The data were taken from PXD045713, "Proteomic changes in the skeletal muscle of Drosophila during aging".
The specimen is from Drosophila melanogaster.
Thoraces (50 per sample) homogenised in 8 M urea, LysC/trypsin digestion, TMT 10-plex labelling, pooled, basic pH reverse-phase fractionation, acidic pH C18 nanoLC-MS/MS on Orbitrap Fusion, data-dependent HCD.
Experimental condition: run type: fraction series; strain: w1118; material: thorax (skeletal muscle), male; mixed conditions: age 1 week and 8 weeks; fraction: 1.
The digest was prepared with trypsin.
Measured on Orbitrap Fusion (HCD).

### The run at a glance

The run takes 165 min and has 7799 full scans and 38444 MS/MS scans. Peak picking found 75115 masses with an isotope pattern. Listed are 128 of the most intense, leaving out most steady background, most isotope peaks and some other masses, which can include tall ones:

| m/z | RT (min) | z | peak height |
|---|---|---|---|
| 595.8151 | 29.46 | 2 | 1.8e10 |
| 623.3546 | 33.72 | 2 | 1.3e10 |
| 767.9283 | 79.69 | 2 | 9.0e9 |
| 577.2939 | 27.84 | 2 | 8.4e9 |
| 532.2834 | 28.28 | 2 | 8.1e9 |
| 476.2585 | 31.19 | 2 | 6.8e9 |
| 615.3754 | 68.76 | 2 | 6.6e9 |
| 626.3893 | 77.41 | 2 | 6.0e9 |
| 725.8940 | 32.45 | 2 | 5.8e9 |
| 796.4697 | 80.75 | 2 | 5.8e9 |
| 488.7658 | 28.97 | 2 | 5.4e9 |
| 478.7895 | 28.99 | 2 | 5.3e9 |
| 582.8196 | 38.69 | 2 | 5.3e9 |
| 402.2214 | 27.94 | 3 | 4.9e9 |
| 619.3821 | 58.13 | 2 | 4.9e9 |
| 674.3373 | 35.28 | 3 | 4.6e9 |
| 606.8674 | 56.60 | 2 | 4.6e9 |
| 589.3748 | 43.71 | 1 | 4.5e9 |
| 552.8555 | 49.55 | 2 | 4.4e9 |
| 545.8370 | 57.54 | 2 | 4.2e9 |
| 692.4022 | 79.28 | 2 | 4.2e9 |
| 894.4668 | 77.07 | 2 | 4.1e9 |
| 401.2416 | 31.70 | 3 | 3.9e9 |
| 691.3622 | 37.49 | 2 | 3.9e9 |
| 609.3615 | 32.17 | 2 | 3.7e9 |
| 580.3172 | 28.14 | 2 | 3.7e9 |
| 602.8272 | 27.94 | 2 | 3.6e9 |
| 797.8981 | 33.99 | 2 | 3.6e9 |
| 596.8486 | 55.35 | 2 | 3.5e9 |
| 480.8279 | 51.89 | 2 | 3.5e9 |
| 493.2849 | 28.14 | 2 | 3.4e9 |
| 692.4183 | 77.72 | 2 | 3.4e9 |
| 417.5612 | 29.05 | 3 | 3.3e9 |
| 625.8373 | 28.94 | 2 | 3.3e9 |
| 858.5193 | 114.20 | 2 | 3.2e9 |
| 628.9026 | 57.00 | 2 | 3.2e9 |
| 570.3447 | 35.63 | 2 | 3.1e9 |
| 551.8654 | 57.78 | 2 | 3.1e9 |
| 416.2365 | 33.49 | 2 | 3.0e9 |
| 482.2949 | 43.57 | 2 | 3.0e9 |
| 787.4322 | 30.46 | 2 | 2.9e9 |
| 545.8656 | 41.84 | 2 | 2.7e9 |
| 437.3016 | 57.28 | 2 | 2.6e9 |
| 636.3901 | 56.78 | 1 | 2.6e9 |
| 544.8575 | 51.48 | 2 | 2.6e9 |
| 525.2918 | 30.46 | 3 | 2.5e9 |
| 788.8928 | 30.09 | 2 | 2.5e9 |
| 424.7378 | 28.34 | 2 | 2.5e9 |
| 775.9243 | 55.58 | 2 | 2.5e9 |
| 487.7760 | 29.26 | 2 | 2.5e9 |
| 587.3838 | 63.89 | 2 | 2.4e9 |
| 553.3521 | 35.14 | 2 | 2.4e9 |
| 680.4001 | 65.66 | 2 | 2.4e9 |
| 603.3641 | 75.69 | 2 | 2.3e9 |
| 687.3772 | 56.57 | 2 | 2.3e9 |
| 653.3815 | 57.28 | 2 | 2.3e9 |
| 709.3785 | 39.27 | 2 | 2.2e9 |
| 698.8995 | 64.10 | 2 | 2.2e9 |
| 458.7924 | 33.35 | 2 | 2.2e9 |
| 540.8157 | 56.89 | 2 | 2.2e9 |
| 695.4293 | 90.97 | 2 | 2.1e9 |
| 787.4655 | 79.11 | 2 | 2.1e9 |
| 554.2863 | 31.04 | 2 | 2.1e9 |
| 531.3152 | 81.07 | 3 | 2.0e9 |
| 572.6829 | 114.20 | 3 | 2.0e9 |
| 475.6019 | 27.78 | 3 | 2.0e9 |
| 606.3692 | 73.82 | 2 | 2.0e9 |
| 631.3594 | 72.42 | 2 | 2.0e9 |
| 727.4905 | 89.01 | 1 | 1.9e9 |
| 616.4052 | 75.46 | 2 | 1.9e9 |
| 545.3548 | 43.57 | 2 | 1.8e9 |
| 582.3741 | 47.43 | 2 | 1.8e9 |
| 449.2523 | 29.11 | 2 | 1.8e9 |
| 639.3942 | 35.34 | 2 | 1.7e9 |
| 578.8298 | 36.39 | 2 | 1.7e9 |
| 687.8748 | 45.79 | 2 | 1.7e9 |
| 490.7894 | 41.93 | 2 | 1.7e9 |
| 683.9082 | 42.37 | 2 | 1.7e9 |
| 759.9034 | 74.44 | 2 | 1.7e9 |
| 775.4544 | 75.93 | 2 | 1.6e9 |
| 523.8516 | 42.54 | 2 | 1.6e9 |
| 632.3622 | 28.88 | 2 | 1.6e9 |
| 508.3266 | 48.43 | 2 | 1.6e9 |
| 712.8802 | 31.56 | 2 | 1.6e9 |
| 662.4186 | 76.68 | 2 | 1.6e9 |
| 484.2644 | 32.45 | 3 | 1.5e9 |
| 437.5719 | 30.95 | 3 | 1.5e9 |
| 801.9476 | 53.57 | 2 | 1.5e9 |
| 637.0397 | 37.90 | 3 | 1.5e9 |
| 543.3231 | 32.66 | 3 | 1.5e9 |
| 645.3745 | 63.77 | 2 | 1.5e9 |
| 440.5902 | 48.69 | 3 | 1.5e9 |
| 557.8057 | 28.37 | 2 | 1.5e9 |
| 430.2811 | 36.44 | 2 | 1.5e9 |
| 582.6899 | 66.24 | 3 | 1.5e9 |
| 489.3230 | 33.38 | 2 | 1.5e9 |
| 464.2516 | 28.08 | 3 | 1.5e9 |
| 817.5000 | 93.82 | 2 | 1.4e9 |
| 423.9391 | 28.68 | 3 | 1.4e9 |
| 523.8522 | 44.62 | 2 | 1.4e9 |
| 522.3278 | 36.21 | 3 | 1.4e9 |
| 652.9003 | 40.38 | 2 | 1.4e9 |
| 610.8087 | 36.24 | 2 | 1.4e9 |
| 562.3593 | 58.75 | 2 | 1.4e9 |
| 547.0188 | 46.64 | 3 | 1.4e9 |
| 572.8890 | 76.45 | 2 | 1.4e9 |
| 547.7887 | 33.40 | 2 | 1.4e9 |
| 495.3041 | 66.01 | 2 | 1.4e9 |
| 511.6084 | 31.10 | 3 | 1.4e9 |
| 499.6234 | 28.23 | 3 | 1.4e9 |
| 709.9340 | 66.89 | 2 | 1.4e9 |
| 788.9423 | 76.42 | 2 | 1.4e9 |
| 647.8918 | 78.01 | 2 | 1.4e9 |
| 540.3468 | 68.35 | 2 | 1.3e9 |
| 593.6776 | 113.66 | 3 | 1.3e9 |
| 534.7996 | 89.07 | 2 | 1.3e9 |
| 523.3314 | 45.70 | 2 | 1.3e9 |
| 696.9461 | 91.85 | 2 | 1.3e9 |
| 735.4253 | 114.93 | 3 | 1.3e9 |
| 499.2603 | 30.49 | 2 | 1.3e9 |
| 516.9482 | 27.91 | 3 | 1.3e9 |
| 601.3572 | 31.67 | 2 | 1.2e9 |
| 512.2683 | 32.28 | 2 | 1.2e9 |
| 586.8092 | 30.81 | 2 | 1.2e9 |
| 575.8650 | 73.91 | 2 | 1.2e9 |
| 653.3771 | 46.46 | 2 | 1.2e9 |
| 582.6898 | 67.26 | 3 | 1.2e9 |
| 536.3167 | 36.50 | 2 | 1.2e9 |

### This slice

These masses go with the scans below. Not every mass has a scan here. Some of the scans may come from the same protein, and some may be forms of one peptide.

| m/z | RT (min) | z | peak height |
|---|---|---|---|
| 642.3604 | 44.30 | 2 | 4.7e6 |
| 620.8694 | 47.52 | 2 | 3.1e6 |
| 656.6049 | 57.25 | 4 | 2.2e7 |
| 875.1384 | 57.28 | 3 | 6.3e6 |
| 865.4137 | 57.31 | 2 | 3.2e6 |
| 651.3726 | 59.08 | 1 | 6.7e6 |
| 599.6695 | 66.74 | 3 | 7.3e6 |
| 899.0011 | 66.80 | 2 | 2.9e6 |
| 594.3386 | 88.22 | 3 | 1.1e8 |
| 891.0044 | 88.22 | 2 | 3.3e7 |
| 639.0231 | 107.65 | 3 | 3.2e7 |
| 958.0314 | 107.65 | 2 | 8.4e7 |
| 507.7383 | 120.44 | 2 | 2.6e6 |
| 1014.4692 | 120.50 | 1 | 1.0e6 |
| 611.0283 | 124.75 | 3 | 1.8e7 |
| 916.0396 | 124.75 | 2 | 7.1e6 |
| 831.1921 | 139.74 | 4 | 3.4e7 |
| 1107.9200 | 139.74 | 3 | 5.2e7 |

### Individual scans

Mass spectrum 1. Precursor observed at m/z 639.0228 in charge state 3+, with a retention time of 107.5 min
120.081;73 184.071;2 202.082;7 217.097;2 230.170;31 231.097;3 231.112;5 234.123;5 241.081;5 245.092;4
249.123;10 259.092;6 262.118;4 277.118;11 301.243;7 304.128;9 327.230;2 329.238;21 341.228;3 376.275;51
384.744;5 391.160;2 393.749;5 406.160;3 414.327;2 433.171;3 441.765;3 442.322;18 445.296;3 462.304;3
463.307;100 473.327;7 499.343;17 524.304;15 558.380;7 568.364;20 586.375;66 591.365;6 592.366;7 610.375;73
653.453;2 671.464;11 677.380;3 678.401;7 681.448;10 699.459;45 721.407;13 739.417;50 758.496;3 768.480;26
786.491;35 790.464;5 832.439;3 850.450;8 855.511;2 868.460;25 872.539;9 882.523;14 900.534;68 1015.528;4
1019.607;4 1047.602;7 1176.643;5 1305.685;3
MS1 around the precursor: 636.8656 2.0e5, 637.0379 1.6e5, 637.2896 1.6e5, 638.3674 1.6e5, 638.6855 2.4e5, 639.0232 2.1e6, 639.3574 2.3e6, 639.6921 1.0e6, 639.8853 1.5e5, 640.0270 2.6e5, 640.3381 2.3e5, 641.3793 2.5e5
Candidates, best first:
1) (+229.16)-VIGSLSNFEEFSK(+229.16)	99%
From: Neprilysin-like 21 (Nepl21, Q9Y136)
Peak assignments: {"376.275": "y1", "463.307": "y2", "610.375": "y3", "739.417": "y4", "868.460": "y5", "1015.528": "y6", "329.238": "b1", "442.322": "b2", "499.343": "b3", "586.375": "b4", "699.459": "b5", "786.491": "b6", "900.534": "b7", "1047.602": "b8", "1176.643": "b9", "1305.685": "b10", "445.296": "y2-18", "592.366": "y3-18", "721.407": "y4-18", "850.450": "y5-18", "568.364": "b4-18", "681.448": "b5-18", "768.480": "b6-18", "882.523": "b7-18", "301.243": "a1", "414.327": "a2", "558.380": "a4", "671.464": "a5", "758.496": "a6", "872.539": "a7", "1019.607": "a8", "184.071": "int SN-18", "202.082": "int SN", "231.097": "int EE-28", "234.123": "int NF-28", "241.081": "int EE-18", "249.123": "int FE-28", "259.092": "int EE", "262.118": "int NF", "277.118": "int FE", "391.160": "int NFE", "406.160": "int FEE", "120.081": "immonium F", "230.170": "cleaved tag"}

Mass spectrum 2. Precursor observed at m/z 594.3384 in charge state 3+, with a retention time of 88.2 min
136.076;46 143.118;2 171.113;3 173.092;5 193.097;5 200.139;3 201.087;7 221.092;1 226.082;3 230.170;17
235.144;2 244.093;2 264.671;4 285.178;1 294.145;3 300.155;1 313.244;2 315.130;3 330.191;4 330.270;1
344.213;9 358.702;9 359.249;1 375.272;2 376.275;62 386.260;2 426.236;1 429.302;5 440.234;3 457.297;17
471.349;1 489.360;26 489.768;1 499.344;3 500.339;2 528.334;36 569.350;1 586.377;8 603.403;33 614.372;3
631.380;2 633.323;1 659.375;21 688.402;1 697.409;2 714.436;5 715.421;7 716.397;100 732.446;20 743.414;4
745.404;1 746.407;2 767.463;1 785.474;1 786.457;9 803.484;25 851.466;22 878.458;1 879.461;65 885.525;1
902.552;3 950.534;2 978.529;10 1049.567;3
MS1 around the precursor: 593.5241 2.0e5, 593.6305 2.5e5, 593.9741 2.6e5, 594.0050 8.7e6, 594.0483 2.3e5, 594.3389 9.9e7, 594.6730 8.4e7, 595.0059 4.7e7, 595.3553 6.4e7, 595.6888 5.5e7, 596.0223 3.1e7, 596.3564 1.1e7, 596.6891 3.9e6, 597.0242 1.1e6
Candidates, best first:
1) (+229.16)-NIAMGYVAENLK(+229.16)	99%
From: Aminomethyltransferase (Gcst, Q5BII9)
Peak assignments: {"376.275": "y1", "489.360": "y2", "603.403": "y3", "732.446": "y4", "803.484": "y5", "902.552": "y6", "344.213": "b1", "457.297": "b2", "528.334": "b3", "659.375": "b4", "716.397": "b5", "879.461": "b6", "978.529": "b7", "1049.567": "b8", "359.249": "y1-17", "471.349": "y2-18", "586.377": "y3-17", "714.436": "y4-18", "715.421": "y4-17", "785.474": "y5-18", "786.457": "y5-17", "885.525": "y6-17", "429.302": "a2", "500.339": "a3", "631.380": "a4", "688.402": "a5", "851.466": "a6", "950.534": "a7", "143.118": "int VA-28", "171.113": "int VA", "173.092": "int AE-28", "193.097": "int GY-28", "201.087": "int AE", "221.092": "int GY", "226.082": "int EN-18", "244.093": "int EN", "300.155": "int VAE", "315.130": "int AEN", "136.076": "immonium Y", "230.170": "cleaved tag"}

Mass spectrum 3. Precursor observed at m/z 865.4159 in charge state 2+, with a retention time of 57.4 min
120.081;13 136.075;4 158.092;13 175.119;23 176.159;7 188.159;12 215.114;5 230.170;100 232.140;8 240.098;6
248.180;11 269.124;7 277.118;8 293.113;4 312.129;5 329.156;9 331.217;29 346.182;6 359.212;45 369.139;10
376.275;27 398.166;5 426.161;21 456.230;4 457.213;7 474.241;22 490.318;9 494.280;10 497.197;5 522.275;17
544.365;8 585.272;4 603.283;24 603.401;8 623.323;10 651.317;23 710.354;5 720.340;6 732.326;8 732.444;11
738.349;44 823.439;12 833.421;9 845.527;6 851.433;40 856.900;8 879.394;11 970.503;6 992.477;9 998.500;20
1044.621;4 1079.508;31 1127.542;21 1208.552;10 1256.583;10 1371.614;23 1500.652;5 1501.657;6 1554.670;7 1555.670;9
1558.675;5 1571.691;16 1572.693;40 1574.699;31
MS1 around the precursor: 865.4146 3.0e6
Candidates, best first:
1) (+229.16)-EYESLFEEQNGR	99%
From: FI21218p1 (CG6424-RA, T2GGE1)
Peak assignments: {"175.119": "y1", "232.140": "y2", "346.182": "y3", "474.241": "y4", "603.283": "y5", "732.326": "y6", "879.394": "y7", "992.477": "y8", "1079.508": "y9", "1208.552": "y10", "1371.614": "y11", "359.212": "b1", "522.275": "b2", "651.317": "b3", "738.349": "b4", "851.433": "b5", "998.500": "b6", "1127.542": "b7", "1256.583": "b8", "158.092": "y1-17", "215.114": "y2-17", "329.156": "y3-17", "456.230": "y4-18", "457.213": "y4-17", "585.272": "y5-18", "720.340": "b4-18", "833.421": "b5-18", "331.217": "a1", "494.280": "a2", "623.323": "a3", "710.354": "a4", "823.439": "a5", "970.503": "a6", "856.900": "precursor-17^2", "277.118": "int FE", "293.113": "int YE", "120.081": "immonium F", "136.075": "immonium Y", "230.170": "cleaved tag"}

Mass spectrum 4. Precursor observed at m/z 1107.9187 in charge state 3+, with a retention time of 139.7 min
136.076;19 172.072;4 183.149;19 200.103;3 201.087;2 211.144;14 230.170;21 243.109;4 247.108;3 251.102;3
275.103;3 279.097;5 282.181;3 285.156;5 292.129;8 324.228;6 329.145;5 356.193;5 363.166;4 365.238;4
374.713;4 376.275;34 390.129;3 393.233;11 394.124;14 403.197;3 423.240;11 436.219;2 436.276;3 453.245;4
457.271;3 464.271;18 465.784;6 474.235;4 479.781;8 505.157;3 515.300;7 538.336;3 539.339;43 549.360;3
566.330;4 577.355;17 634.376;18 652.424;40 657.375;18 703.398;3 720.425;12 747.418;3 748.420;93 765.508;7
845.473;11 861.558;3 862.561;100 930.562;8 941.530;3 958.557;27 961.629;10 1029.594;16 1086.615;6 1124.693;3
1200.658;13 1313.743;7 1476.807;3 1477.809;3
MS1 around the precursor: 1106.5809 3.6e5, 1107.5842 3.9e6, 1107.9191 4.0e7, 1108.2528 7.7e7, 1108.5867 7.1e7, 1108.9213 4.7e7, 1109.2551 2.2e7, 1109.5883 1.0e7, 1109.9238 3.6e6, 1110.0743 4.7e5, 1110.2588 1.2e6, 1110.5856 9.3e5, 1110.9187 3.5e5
Candidates, best first:
1) (+229.16)-YALGNPIAGNLYQAEYDDYVPILYK(+229.16)	99%
From: GH25425p (Dmel\CG6180, Q9VK60)
Peak assignments: {"376.275": "y1", "539.339": "y2", "652.424": "y3", "765.508": "y4", "862.561": "y5", "961.629": "y6", "1124.693": "y7", "393.233": "b1", "464.271": "b2", "577.355": "b3", "634.376": "b4", "748.420": "b5", "845.473": "b6", "958.557": "b7", "1029.594": "b8", "1086.615": "b9", "1200.658": "b10", "1313.743": "b11", "1476.807": "b12", "941.530": "b7-17", "365.238": "a1", "436.276": "a2", "549.360": "a3", "720.425": "a5", "930.562": "a7", "172.072": "int GN", "183.149": "int PI-28", "200.103": "int QA", "201.087": "int AE", "211.144": "int PI", "243.109": "int AGN", "251.102": "int YD-28", "279.097": "int YD", "282.181": "int PIA", "285.156": "int LGN", "292.129": "int YQ", "324.228": "int PIL", "329.145": "int QAE", "356.193": "int ALGN", "363.166": "int YQA", "394.124": "int YDD", "453.245": "int PIAGN", "566.330": "int PIAGNL", "136.076": "immonium Y", "230.170": "cleaved tag", "1477.809": "b12+i"}

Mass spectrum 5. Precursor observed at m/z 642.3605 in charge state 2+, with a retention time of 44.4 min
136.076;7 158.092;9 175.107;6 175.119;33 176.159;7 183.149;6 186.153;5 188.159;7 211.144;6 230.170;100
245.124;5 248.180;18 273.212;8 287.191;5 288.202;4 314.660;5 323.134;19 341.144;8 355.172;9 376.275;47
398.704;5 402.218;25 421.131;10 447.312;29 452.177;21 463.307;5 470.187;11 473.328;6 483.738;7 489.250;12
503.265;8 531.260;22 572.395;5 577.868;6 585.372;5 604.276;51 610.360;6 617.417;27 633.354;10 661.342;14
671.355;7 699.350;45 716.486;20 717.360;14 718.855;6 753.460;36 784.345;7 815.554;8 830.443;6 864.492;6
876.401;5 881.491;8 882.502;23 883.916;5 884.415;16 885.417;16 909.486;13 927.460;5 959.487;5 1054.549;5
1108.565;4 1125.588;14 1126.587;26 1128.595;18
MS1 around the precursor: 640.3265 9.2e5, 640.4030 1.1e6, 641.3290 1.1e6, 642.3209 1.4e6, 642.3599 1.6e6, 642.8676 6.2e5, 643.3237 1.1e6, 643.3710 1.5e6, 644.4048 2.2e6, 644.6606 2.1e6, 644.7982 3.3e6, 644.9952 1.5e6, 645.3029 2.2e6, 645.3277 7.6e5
Candidates, best first:
1) (+229.16)-GDEPAPILSR	99%
From: FI21218p1 (CG6424-RA, T2GGE1)
Peak assignments: {"175.119": "y1", "585.372": "y5", "753.460": "y7", "882.502": "y8", "287.191": "b1", "402.218": "b2", "531.260": "b3", "699.350": "b5", "909.486": "b7", "158.092": "y1-17", "245.124": "y2-17", "864.492": "y8-18", "503.265": "a3", "671.355": "a5", "881.491": "a7", "633.354": "precursor-18^2", "230.170": "cleaved tag"}

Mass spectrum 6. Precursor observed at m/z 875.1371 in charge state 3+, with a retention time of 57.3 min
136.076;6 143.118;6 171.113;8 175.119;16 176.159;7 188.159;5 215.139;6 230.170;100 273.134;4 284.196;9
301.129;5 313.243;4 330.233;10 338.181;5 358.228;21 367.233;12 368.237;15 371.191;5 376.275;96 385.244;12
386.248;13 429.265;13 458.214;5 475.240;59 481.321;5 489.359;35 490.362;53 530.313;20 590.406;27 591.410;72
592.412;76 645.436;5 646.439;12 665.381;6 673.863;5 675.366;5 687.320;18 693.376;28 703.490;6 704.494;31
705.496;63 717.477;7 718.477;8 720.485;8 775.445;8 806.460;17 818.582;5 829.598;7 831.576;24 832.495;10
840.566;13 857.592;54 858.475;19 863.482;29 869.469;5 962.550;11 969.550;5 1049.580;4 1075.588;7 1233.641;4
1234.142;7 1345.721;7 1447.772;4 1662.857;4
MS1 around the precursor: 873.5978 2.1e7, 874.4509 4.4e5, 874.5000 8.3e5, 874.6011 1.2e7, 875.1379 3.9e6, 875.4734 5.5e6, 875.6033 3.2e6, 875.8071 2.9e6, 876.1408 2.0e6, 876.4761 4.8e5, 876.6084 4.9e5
Candidates, best first:
1) (+229.16)-QATYLGVSQTGPFK(+229.16)PDHYR	99%
From: Adenosylhomocysteinase (Ahcy, Q27580)
Peak assignments: {"175.119": "y1", "338.181": "y2", "475.240": "y3", "687.320": "y5", "1345.721": "y9", "358.228": "b1", "429.265": "b2", "530.313": "b3", "693.376": "b4", "806.460": "b5", "863.482": "b6", "962.550": "b7", "1049.580": "b8", "458.214": "y3-17", "675.366": "b4-18", "330.233": "a1", "665.381": "a4", "869.469": "precursor-17^3", "136.076": "immonium Y", "230.170": "cleaved tag"}

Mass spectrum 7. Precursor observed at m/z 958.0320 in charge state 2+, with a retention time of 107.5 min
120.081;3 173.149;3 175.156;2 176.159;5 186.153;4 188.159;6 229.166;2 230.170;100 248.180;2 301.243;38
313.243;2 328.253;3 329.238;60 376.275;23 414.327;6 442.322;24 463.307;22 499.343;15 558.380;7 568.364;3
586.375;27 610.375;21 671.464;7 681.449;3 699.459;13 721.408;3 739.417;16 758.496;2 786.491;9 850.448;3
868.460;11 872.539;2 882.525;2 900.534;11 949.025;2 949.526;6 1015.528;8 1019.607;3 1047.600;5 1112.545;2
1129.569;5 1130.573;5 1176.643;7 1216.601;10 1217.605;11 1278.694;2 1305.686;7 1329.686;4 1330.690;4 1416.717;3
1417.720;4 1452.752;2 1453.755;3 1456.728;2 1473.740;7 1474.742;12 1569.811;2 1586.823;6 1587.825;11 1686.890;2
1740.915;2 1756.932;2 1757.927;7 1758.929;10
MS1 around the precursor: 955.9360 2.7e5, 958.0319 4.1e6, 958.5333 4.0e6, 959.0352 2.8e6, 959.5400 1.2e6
Same neutral mass as scan 1, in a different charge state and at about the same time. The peaks in common include that scan's b9, b10, y1, y2, y3, y4, y5 and y6.
Candidates, best first:
1) (+229.16)-VIGSLSNFEEFSK(+229.16)	99%
From: Neprilysin-like 21 (Nepl21, Q9Y136)
Peak assignments: {"376.275": "y1", "463.307": "y2", "610.375": "y3", "739.417": "y4", "868.460": "y5", "1015.528": "y6", "1129.569": "y7", "1216.601": "y8", "1329.686": "y9", "1416.717": "y10", "1473.740": "y11", "1586.823": "y12", "329.238": "b1", "442.322": "b2", "499.343": "b3", "586.375": "b4", "699.459": "b5", "786.491": "b6", "900.534": "b7", "1047.600": "b8", "1176.643": "b9", "1305.686": "b10", "1452.752": "b11", "721.408": "y4-18", "850.448": "y5-18", "1112.545": "y7-17", "568.364": "b4-18", "681.449": "b5-18", "882.525": "b7-18", "301.243": "a1", "414.327": "a2", "558.380": "a4", "671.464": "a5", "758.496": "a6", "872.539": "a7", "1019.607": "a8", "949.025": "precursor-18^2", "949.526": "precursor-17^2", "120.081": "immonium F", "230.170": "cleaved tag", "1130.573": "y7+i", "1217.605": "y8+i", "1330.690": "y9+i", "1417.720": "y10+i", "1453.755": "b11+i", "1474.742": "y11+i"}

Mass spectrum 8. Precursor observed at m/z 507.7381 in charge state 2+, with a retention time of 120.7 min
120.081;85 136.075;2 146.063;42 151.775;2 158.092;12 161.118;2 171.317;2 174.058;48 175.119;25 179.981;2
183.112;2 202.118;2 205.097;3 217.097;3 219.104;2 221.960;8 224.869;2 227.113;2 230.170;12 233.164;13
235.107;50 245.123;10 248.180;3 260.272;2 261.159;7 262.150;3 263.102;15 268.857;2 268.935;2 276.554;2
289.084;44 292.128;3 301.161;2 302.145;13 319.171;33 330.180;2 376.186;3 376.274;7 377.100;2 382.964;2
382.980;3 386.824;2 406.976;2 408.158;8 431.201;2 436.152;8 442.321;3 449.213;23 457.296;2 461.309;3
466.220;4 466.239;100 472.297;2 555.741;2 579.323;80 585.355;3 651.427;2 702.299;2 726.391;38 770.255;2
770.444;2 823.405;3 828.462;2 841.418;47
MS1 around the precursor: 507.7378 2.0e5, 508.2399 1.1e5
Candidates, best first:
1) (+42.01)-MDFLFGSR	99%
From: MOB kinase activator-like 1 (mats, Q95RA8)
Peak assignments: {"175.119": "y1", "262.150": "y2", "319.171": "y3", "466.239": "y4", "579.323": "y5", "726.391": "y6", "841.418": "y7", "174.058": "b1", "289.084": "b2", "436.152": "b3", "158.092": "y1-17", "245.123": "y2-17", "301.161": "y3-18", "302.145": "y3-17", "449.213": "y4-17", "823.405": "y7-18", "146.063": "a1", "408.158": "a3", "205.097": "int FG", "233.164": "int FL-28", "235.107": "int DF-28", "261.159": "int FL", "263.102": "int DF", "292.128": "int FGS", "376.186": "int DFL", "120.081": "immonium F"}

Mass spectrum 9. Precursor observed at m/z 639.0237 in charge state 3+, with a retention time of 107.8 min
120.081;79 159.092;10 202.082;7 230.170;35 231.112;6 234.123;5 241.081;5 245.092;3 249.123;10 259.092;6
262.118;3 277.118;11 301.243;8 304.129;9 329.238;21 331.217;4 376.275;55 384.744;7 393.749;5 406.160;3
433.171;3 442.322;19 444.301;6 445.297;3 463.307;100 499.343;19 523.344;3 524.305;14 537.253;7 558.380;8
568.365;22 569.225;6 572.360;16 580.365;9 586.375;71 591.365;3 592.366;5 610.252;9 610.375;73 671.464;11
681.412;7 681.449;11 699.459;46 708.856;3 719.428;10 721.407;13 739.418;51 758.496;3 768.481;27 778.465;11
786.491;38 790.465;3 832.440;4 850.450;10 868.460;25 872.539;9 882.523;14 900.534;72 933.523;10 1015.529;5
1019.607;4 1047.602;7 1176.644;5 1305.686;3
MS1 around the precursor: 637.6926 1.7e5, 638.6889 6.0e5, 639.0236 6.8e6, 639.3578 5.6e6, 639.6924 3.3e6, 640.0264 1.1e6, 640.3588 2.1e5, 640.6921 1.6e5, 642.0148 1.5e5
Same neutral mass as scan 7, at another charge and at about the same time. The peaks in common include scan 7's b9, b10, y1, y2, y3, y4, y5 and y6.
Candidates, best first:
1) (+229.16)-VIGSLSNFEEFSK(+229.16)	99%
From: Neprilysin-like 21 (Nepl21, Q9Y136)
Peak assignments: {"376.275": "y1", "463.307": "y2", "610.375": "y3", "739.418": "y4", "868.460": "y5", "1015.529": "y6", "708.856": "y10^2", "329.238": "b1", "442.322": "b2", "499.343": "b3", "586.375": "b4", "699.459": "b5", "786.491": "b6", "900.534": "b7", "1047.602": "b8", "1176.644": "b9", "1305.686": "b10", "445.297": "y2-18", "592.366": "y3-18", "721.407": "y4-18", "850.450": "y5-18", "568.365": "b4-18", "681.449": "b5-18", "768.481": "b6-18", "882.523": "b7-18", "301.243": "a1", "558.380": "a4", "671.464": "a5", "758.496": "a6", "872.539": "a7", "1019.607": "a8", "202.082": "int SN", "234.123": "int NF-28", "241.081": "int EE-18", "249.123": "int FE-28", "259.092": "int EE", "262.118": "int NF", "277.118": "int FE", "406.160": "int FEE", "120.081": "immonium F", "230.170": "cleaved tag"}

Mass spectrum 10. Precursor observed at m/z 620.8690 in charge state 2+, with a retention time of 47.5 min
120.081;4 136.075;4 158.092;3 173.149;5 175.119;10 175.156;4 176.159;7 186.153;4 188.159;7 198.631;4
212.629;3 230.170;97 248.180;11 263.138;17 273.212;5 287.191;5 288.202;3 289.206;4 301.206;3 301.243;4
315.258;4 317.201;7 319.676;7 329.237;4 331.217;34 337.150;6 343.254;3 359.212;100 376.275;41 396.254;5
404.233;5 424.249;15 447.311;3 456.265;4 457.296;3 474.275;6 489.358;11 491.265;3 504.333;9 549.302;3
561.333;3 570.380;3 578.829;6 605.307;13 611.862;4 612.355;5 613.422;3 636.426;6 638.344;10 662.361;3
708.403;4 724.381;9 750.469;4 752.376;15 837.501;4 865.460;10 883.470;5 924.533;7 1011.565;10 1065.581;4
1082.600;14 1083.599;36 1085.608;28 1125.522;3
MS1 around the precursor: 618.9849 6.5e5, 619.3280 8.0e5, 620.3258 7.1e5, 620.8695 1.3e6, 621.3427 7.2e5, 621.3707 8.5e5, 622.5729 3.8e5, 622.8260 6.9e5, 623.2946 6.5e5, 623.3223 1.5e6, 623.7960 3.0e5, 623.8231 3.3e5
Candidates, best first:
1) (+229.16)-SSSNFLK(+229.16)	99%
From: Neprilysin-like 21 (Nepl21, Q9Y136)
Peak assignments: {"376.275": "y1", "489.358": "y2", "636.426": "y3", "750.469": "y4", "837.501": "y5", "924.533": "y6", "317.201": "b1", "404.233": "b2", "491.265": "b3", "605.307": "b4", "752.376": "b5", "865.460": "b6", "289.206": "a1", "724.381": "a5", "611.862": "precursor-18^2", "612.355": "precursor-17^2", "120.081": "immonium F", "230.170": "cleaved tag"}

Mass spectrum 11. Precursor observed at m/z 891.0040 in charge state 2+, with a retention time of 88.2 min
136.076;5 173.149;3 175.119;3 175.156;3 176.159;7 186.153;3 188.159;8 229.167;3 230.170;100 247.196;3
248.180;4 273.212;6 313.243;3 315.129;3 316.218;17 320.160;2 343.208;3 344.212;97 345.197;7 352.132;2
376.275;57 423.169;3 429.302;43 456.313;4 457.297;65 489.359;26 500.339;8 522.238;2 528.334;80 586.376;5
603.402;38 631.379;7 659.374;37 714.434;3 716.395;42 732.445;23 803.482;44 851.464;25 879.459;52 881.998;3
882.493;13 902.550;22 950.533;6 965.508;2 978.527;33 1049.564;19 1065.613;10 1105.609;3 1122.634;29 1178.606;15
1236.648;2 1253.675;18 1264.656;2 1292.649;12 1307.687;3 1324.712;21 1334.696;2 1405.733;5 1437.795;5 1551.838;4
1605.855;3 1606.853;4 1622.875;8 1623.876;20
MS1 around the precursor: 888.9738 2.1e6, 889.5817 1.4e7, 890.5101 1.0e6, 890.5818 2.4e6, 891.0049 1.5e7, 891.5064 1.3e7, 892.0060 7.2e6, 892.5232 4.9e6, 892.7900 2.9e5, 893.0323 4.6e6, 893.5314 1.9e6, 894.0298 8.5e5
The same neutral mass as scan 2, in a different charge state and at about the same time. Recurring here: scan 2's b7, b8, y1, y2, y3, y4, y5 and y6.
Candidates, best first:
1) (+229.16)-NIAMGYVAENLK(+229.16)	99%
From: Aminomethyltransferase (Gcst, Q5BII9)
Peak assignments: {"376.275": "y1", "489.359": "y2", "603.402": "y3", "732.445": "y4", "803.482": "y5", "902.550": "y6", "1065.613": "y7", "1122.634": "y8", "1253.675": "y9", "1324.712": "y10", "1437.795": "y11", "344.212": "b1", "457.297": "b2", "528.334": "b3", "659.374": "b4", "716.395": "b5", "879.459": "b6", "978.527": "b7", "1049.564": "b8", "1178.606": "b9", "1292.649": "b10", "1405.733": "b11", "586.376": "y3-17", "714.434": "y4-18", "1105.609": "y8-17", "1236.648": "y9-17", "1307.687": "y10-17", "316.218": "a1", "429.302": "a2", "500.339": "a3", "631.379": "a4", "851.464": "a6", "950.533": "a7", "1264.656": "a10", "881.998": "precursor-18^2", "882.493": "precursor-17^2", "315.129": "int AEN", "320.160": "int GYV", "352.132": "int MGY", "423.169": "int AMGY", "136.076": "immonium Y", "230.170": "cleaved tag"}

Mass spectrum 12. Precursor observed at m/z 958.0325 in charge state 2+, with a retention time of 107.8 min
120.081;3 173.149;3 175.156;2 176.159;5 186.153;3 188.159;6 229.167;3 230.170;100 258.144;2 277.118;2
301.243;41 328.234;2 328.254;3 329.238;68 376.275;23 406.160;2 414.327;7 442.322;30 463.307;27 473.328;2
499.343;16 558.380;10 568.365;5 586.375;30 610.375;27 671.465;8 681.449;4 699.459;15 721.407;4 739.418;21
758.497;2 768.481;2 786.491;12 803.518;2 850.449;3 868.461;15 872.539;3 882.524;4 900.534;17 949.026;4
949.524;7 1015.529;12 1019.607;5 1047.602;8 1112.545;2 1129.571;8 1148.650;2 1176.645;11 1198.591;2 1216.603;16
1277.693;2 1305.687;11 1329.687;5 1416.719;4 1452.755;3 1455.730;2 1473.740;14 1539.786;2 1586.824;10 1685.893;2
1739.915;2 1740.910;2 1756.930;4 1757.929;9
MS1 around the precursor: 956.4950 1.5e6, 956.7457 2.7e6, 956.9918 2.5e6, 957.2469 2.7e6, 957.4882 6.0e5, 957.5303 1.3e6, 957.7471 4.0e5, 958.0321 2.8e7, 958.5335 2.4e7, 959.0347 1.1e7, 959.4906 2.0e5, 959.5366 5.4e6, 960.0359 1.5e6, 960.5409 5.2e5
The same precursor as scan 7 and at about the same time. The peaks in common include that scan's y5, y6, y7, y8, y9, y10, y11 and y12.
Candidates, best first:
1) (+229.16)-VIGSLSNFEEFSK(+229.16)	99%
From: Neprilysin-like 21 (Nepl21, Q9Y136)
Peak assignments: {"376.275": "y1", "463.307": "y2", "610.375": "y3", "739.418": "y4", "868.461": "y5", "1015.529": "y6", "1129.571": "y7", "1216.603": "y8", "1329.687": "y9", "1416.719": "y10", "1473.740": "y11", "1586.824": "y12", "329.238": "b1", "442.322": "b2", "499.343": "b3", "586.375": "b4", "699.459": "b5", "786.491": "b6", "900.534": "b7", "1047.602": "b8", "1176.645": "b9", "1305.687": "b10", "1452.755": "b11", "1539.786": "b12", "721.407": "y4-18", "850.449": "y5-18", "1112.545": "y7-17", "1198.591": "y8-18", "1455.730": "y11-18", "568.365": "b4-18", "681.449": "b5-18", "768.481": "b6-18", "882.524": "b7-18", "301.243": "a1", "414.327": "a2", "558.380": "a4", "671.465": "a5", "758.497": "a6", "872.539": "a7", "1019.607": "a8", "1148.650": "a9", "1277.693": "a10", "949.026": "precursor-18^2", "949.524": "precursor-17^2", "258.144": "int IGS", "277.118": "int FE", "406.160": "int FEE", "120.081": "immonium F", "230.170": "cleaved tag"}

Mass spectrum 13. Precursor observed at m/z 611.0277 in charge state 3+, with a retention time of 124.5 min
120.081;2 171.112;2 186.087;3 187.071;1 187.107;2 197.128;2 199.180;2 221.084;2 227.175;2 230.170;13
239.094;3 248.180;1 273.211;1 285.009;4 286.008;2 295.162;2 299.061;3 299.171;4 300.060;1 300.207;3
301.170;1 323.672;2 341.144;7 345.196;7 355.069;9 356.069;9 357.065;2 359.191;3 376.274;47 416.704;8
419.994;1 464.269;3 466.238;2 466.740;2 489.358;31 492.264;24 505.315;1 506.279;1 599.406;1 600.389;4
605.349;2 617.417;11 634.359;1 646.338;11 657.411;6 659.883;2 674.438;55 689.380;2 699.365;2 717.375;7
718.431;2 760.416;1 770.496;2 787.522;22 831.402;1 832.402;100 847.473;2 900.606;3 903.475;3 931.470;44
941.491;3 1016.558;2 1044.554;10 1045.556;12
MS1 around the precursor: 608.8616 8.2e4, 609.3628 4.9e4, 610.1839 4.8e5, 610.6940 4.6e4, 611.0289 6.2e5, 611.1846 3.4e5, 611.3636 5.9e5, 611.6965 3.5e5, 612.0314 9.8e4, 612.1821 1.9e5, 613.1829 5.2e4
Candidates, best first:
1) (+229.16)-DFPGADVILGQLK(+229.16)	99%
From: Aminomethyltransferase (Gcst, Q5BII9)
Peak assignments: {"376.274": "y1", "489.358": "y2", "617.417": "y3", "674.438": "y4", "787.522": "y5", "900.606": "y6", "345.196": "b1", "492.264": "b2", "646.338": "b4", "717.375": "b5", "832.402": "b6", "931.470": "b7", "1044.554": "b8", "599.406": "y3-18", "600.389": "y3-17", "657.411": "y4-17", "770.496": "y5-17", "699.365": "b5-18", "464.269": "a2", "689.380": "a5", "903.475": "a7", "1016.558": "a8", "605.349": "precursor-17^3", "171.112": "int LG", "186.087": "int GQ", "187.071": "int AD", "199.180": "int IL-28", "227.175": "int IL", "299.171": "int LGQ", "341.144": "int PGAD", "120.081": "immonium F", "230.170": "cleaved tag", "1045.556": "b8+i"}

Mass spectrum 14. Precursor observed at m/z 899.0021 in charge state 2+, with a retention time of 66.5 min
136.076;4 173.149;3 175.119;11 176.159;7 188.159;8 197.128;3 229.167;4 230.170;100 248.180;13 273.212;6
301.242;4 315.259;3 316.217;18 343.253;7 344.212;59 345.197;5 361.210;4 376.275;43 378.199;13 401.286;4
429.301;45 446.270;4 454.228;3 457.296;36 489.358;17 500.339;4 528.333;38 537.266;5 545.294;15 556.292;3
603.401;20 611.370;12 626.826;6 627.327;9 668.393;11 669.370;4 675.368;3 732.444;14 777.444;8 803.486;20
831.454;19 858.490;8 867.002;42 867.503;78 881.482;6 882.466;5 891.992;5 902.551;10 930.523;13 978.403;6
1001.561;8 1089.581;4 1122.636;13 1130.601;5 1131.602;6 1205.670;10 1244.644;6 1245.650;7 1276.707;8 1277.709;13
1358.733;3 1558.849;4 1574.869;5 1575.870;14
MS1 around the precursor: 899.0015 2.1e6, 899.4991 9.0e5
Against scan 11, the neutral mass is about 16.00 Da heavier. The peaks in common include scan 11's b3, y1, y2, y3, y4, y5, y6 and y8. Moved by the same mass: that scan's b4 to 675.368.
Candidates, best first:
1) (+229.16)-NIAM(+15.99)GYVAENLK(+229.16)	99%
From: Aminomethyltransferase (Gcst, Q5BII9)
Peak assignments: {"376.275": "y1", "489.358": "y2", "603.401": "y3", "732.444": "y4", "803.486": "y5", "902.551": "y6", "1122.636": "y8", "344.212": "b1", "457.296": "b2", "528.333": "b3", "675.368": "b4", "1205.670": "y9-64", "626.826": "y9-17^2", "1276.707": "y10-64", "611.370": "b4-64", "668.393": "b5-64", "831.454": "b6-64", "930.523": "b7-64", "1001.561": "b8-64", "1130.601": "b9-64", "1244.644": "b10-64", "316.217": "a1", "429.301": "a2", "500.339": "a3", "867.002": "precursor-64^2", "136.076": "immonium Y", "230.170": "cleaved tag", "627.327": "y9-17^2+i", "867.503": "precursor-64^2+i", "1131.602": "b9-64+i", "1245.650": "b10-64+i", "1277.709": "y10-64+i"}

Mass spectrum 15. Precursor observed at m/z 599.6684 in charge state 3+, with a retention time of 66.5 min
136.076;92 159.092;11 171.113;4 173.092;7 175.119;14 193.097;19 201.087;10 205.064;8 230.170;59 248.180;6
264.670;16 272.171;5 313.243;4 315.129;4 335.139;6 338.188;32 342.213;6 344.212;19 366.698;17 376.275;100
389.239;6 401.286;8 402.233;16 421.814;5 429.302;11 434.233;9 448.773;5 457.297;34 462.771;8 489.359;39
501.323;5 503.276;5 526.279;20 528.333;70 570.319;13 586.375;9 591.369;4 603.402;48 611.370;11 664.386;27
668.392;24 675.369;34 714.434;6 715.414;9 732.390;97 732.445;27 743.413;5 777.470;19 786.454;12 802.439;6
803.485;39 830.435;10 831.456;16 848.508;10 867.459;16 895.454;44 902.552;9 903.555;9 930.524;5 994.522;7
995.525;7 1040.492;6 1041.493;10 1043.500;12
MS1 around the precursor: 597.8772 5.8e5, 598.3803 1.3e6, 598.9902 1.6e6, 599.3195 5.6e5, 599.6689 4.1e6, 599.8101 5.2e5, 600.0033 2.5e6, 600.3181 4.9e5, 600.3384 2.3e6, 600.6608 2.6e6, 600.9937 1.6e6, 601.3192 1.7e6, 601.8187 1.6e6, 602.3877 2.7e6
Same neutral mass as scan 14, in a different charge state and at about the same time. The peaks in common include that scan's b3, b4, y1, y2, y3, y4, y5 and y6.
Candidates, best first:
1) (+229.16)-NIAM(+15.99)GYVAENLK(+229.16)	99%
From: Aminomethyltransferase (Gcst, Q5BII9)
Peak assignments: {"376.275": "y1", "489.359": "y2", "603.402": "y3", "732.445": "y4", "803.485": "y5", "902.552": "y6", "344.212": "b1", "457.297": "b2", "528.333": "b3", "675.369": "b4", "732.390": "b5", "895.454": "b6", "994.522": "b7", "586.375": "y3-17", "714.434": "y4-18", "715.414": "y4-17", "786.454": "y5-17", "611.370": "b4-64", "668.392": "b5-64", "831.456": "b6-64", "930.524": "b7-64", "429.302": "a2", "867.459": "a6", "171.113": "int VA", "173.092": "int AE-28", "201.087": "int AE", "205.064": "int M(+15.99)G", "315.129": "int AEN", "136.076": "immonium Y", "230.170": "cleaved tag", "903.555": "y6+i", "995.525": "b7+i"}

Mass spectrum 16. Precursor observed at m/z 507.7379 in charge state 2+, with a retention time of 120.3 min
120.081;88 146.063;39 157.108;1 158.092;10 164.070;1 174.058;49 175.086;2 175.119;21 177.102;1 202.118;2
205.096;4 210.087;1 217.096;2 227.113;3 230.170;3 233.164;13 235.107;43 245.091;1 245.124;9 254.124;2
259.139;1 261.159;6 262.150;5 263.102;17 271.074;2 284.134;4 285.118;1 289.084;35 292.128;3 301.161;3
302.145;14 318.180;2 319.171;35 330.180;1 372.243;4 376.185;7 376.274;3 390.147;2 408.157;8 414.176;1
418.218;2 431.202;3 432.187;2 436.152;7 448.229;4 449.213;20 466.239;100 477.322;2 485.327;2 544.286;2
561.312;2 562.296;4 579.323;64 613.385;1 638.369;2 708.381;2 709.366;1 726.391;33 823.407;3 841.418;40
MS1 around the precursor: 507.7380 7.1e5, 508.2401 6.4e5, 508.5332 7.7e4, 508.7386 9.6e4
Same precursor as scan 8 and at about the same time. Shared peaks include scan 8's b3, y1, y2, y3, y4, y5, y6 and y7.
Candidates, best first:
1) (+42.01)-MDFLFGSR	99%
From: MOB kinase activator-like 1 (mats, Q95RA8)
Peak assignments: {"175.119": "y1", "262.150": "y2", "319.171": "y3", "466.239": "y4", "579.323": "y5", "726.391": "y6", "841.418": "y7", "174.058": "b1", "289.084": "b2", "436.152": "b3", "157.108": "y1-18", "158.092": "y1-17", "245.124": "y2-17", "301.161": "y3-18", "302.145": "y3-17", "448.229": "y4-18", "449.213": "y4-17", "561.312": "y5-18", "562.296": "y5-17", "708.381": "y6-18", "709.366": "y6-17", "823.407": "y7-18", "271.074": "b2-18", "146.063": "a1", "408.157": "a3", "177.102": "int FG-28", "205.096": "int FG", "233.164": "int FL-28", "235.107": "int DF-28", "261.159": "int FL", "263.102": "int DF", "292.128": "int FGS", "318.180": "int LFG", "376.185": "int DFL", "120.081": "immonium F"}

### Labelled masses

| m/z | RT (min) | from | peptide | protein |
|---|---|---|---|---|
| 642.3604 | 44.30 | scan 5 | (+229.16)-GDEPAPILSR | FI21218p1 (T2GGE1) |
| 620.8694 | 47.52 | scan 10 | (+229.16)-SSSNFLK(+229.16) | Nepl21 |
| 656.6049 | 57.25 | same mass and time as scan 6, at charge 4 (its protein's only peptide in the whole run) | (+229.16)-QATYLGVSQTGPFK(+229.16)PDHYR | Ahcy (rests on one peptide) |
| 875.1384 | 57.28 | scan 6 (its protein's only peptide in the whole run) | (+229.16)-QATYLGVSQTGPFK(+229.16)PDHYR | Ahcy (rests on one peptide) |
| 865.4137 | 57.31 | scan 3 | (+229.16)-EYESLFEEQNGR | FI21218p1 (T2GGE1) |
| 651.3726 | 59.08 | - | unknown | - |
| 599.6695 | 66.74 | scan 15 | (+229.16)-NIAM(+15.99)GYVAENLK(+229.16) | Gcst |
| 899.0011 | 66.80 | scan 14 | (+229.16)-NIAM(+15.99)GYVAENLK(+229.16) | Gcst |
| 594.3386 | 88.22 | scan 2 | (+229.16)-NIAMGYVAENLK(+229.16) | Gcst |
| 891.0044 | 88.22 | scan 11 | (+229.16)-NIAMGYVAENLK(+229.16) | Gcst |
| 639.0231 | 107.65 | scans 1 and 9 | (+229.16)-VIGSLSNFEEFSK(+229.16) | Nepl21 |
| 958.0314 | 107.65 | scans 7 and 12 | (+229.16)-VIGSLSNFEEFSK(+229.16) | Nepl21 |
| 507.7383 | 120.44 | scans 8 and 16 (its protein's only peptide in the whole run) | (+42.01)-MDFLFGSR | mats (rests on one peptide) |
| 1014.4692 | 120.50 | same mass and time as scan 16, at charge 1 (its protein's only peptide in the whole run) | (+42.01)-MDFLFGSR | mats (rests on one peptide) |
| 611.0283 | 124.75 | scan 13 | (+229.16)-DFPGADVILGQLK(+229.16) | Gcst |
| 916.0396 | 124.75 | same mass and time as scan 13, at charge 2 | (+229.16)-DFPGADVILGQLK(+229.16) | Gcst |
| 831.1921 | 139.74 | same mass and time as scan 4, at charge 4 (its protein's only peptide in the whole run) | (+229.16)-YALGNPIAGNLYQAEYDDYVPILYK(+229.16) | GH25425p (Q9VK60) (rests on one peptide) |
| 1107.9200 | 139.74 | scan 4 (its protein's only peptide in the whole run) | (+229.16)-YALGNPIAGNLYQAEYDDYVPILYK(+229.16) | GH25425p (Q9VK60) (rests on one peptide) |

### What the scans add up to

- Scans 1, 7, 9, 10 and 12: 2 peptides of Neprilysin-like 21 (Nepl21, Q9Y136). These scans cover residues 562-568 and 676-688 of its 707 residues.
- Scans 2, 11, 13, 14 and 15: 2 peptides of Aminomethyltransferase (Gcst, Q5BII9). These scans cover residues 303-315 and 363-374 of its 409 residues.
- Scans 3 and 5: 2 peptides of FI21218p1 (CG6424-RA, T2GGE1). These scans cover residues 373-382 and 755-766 of its 804 residues.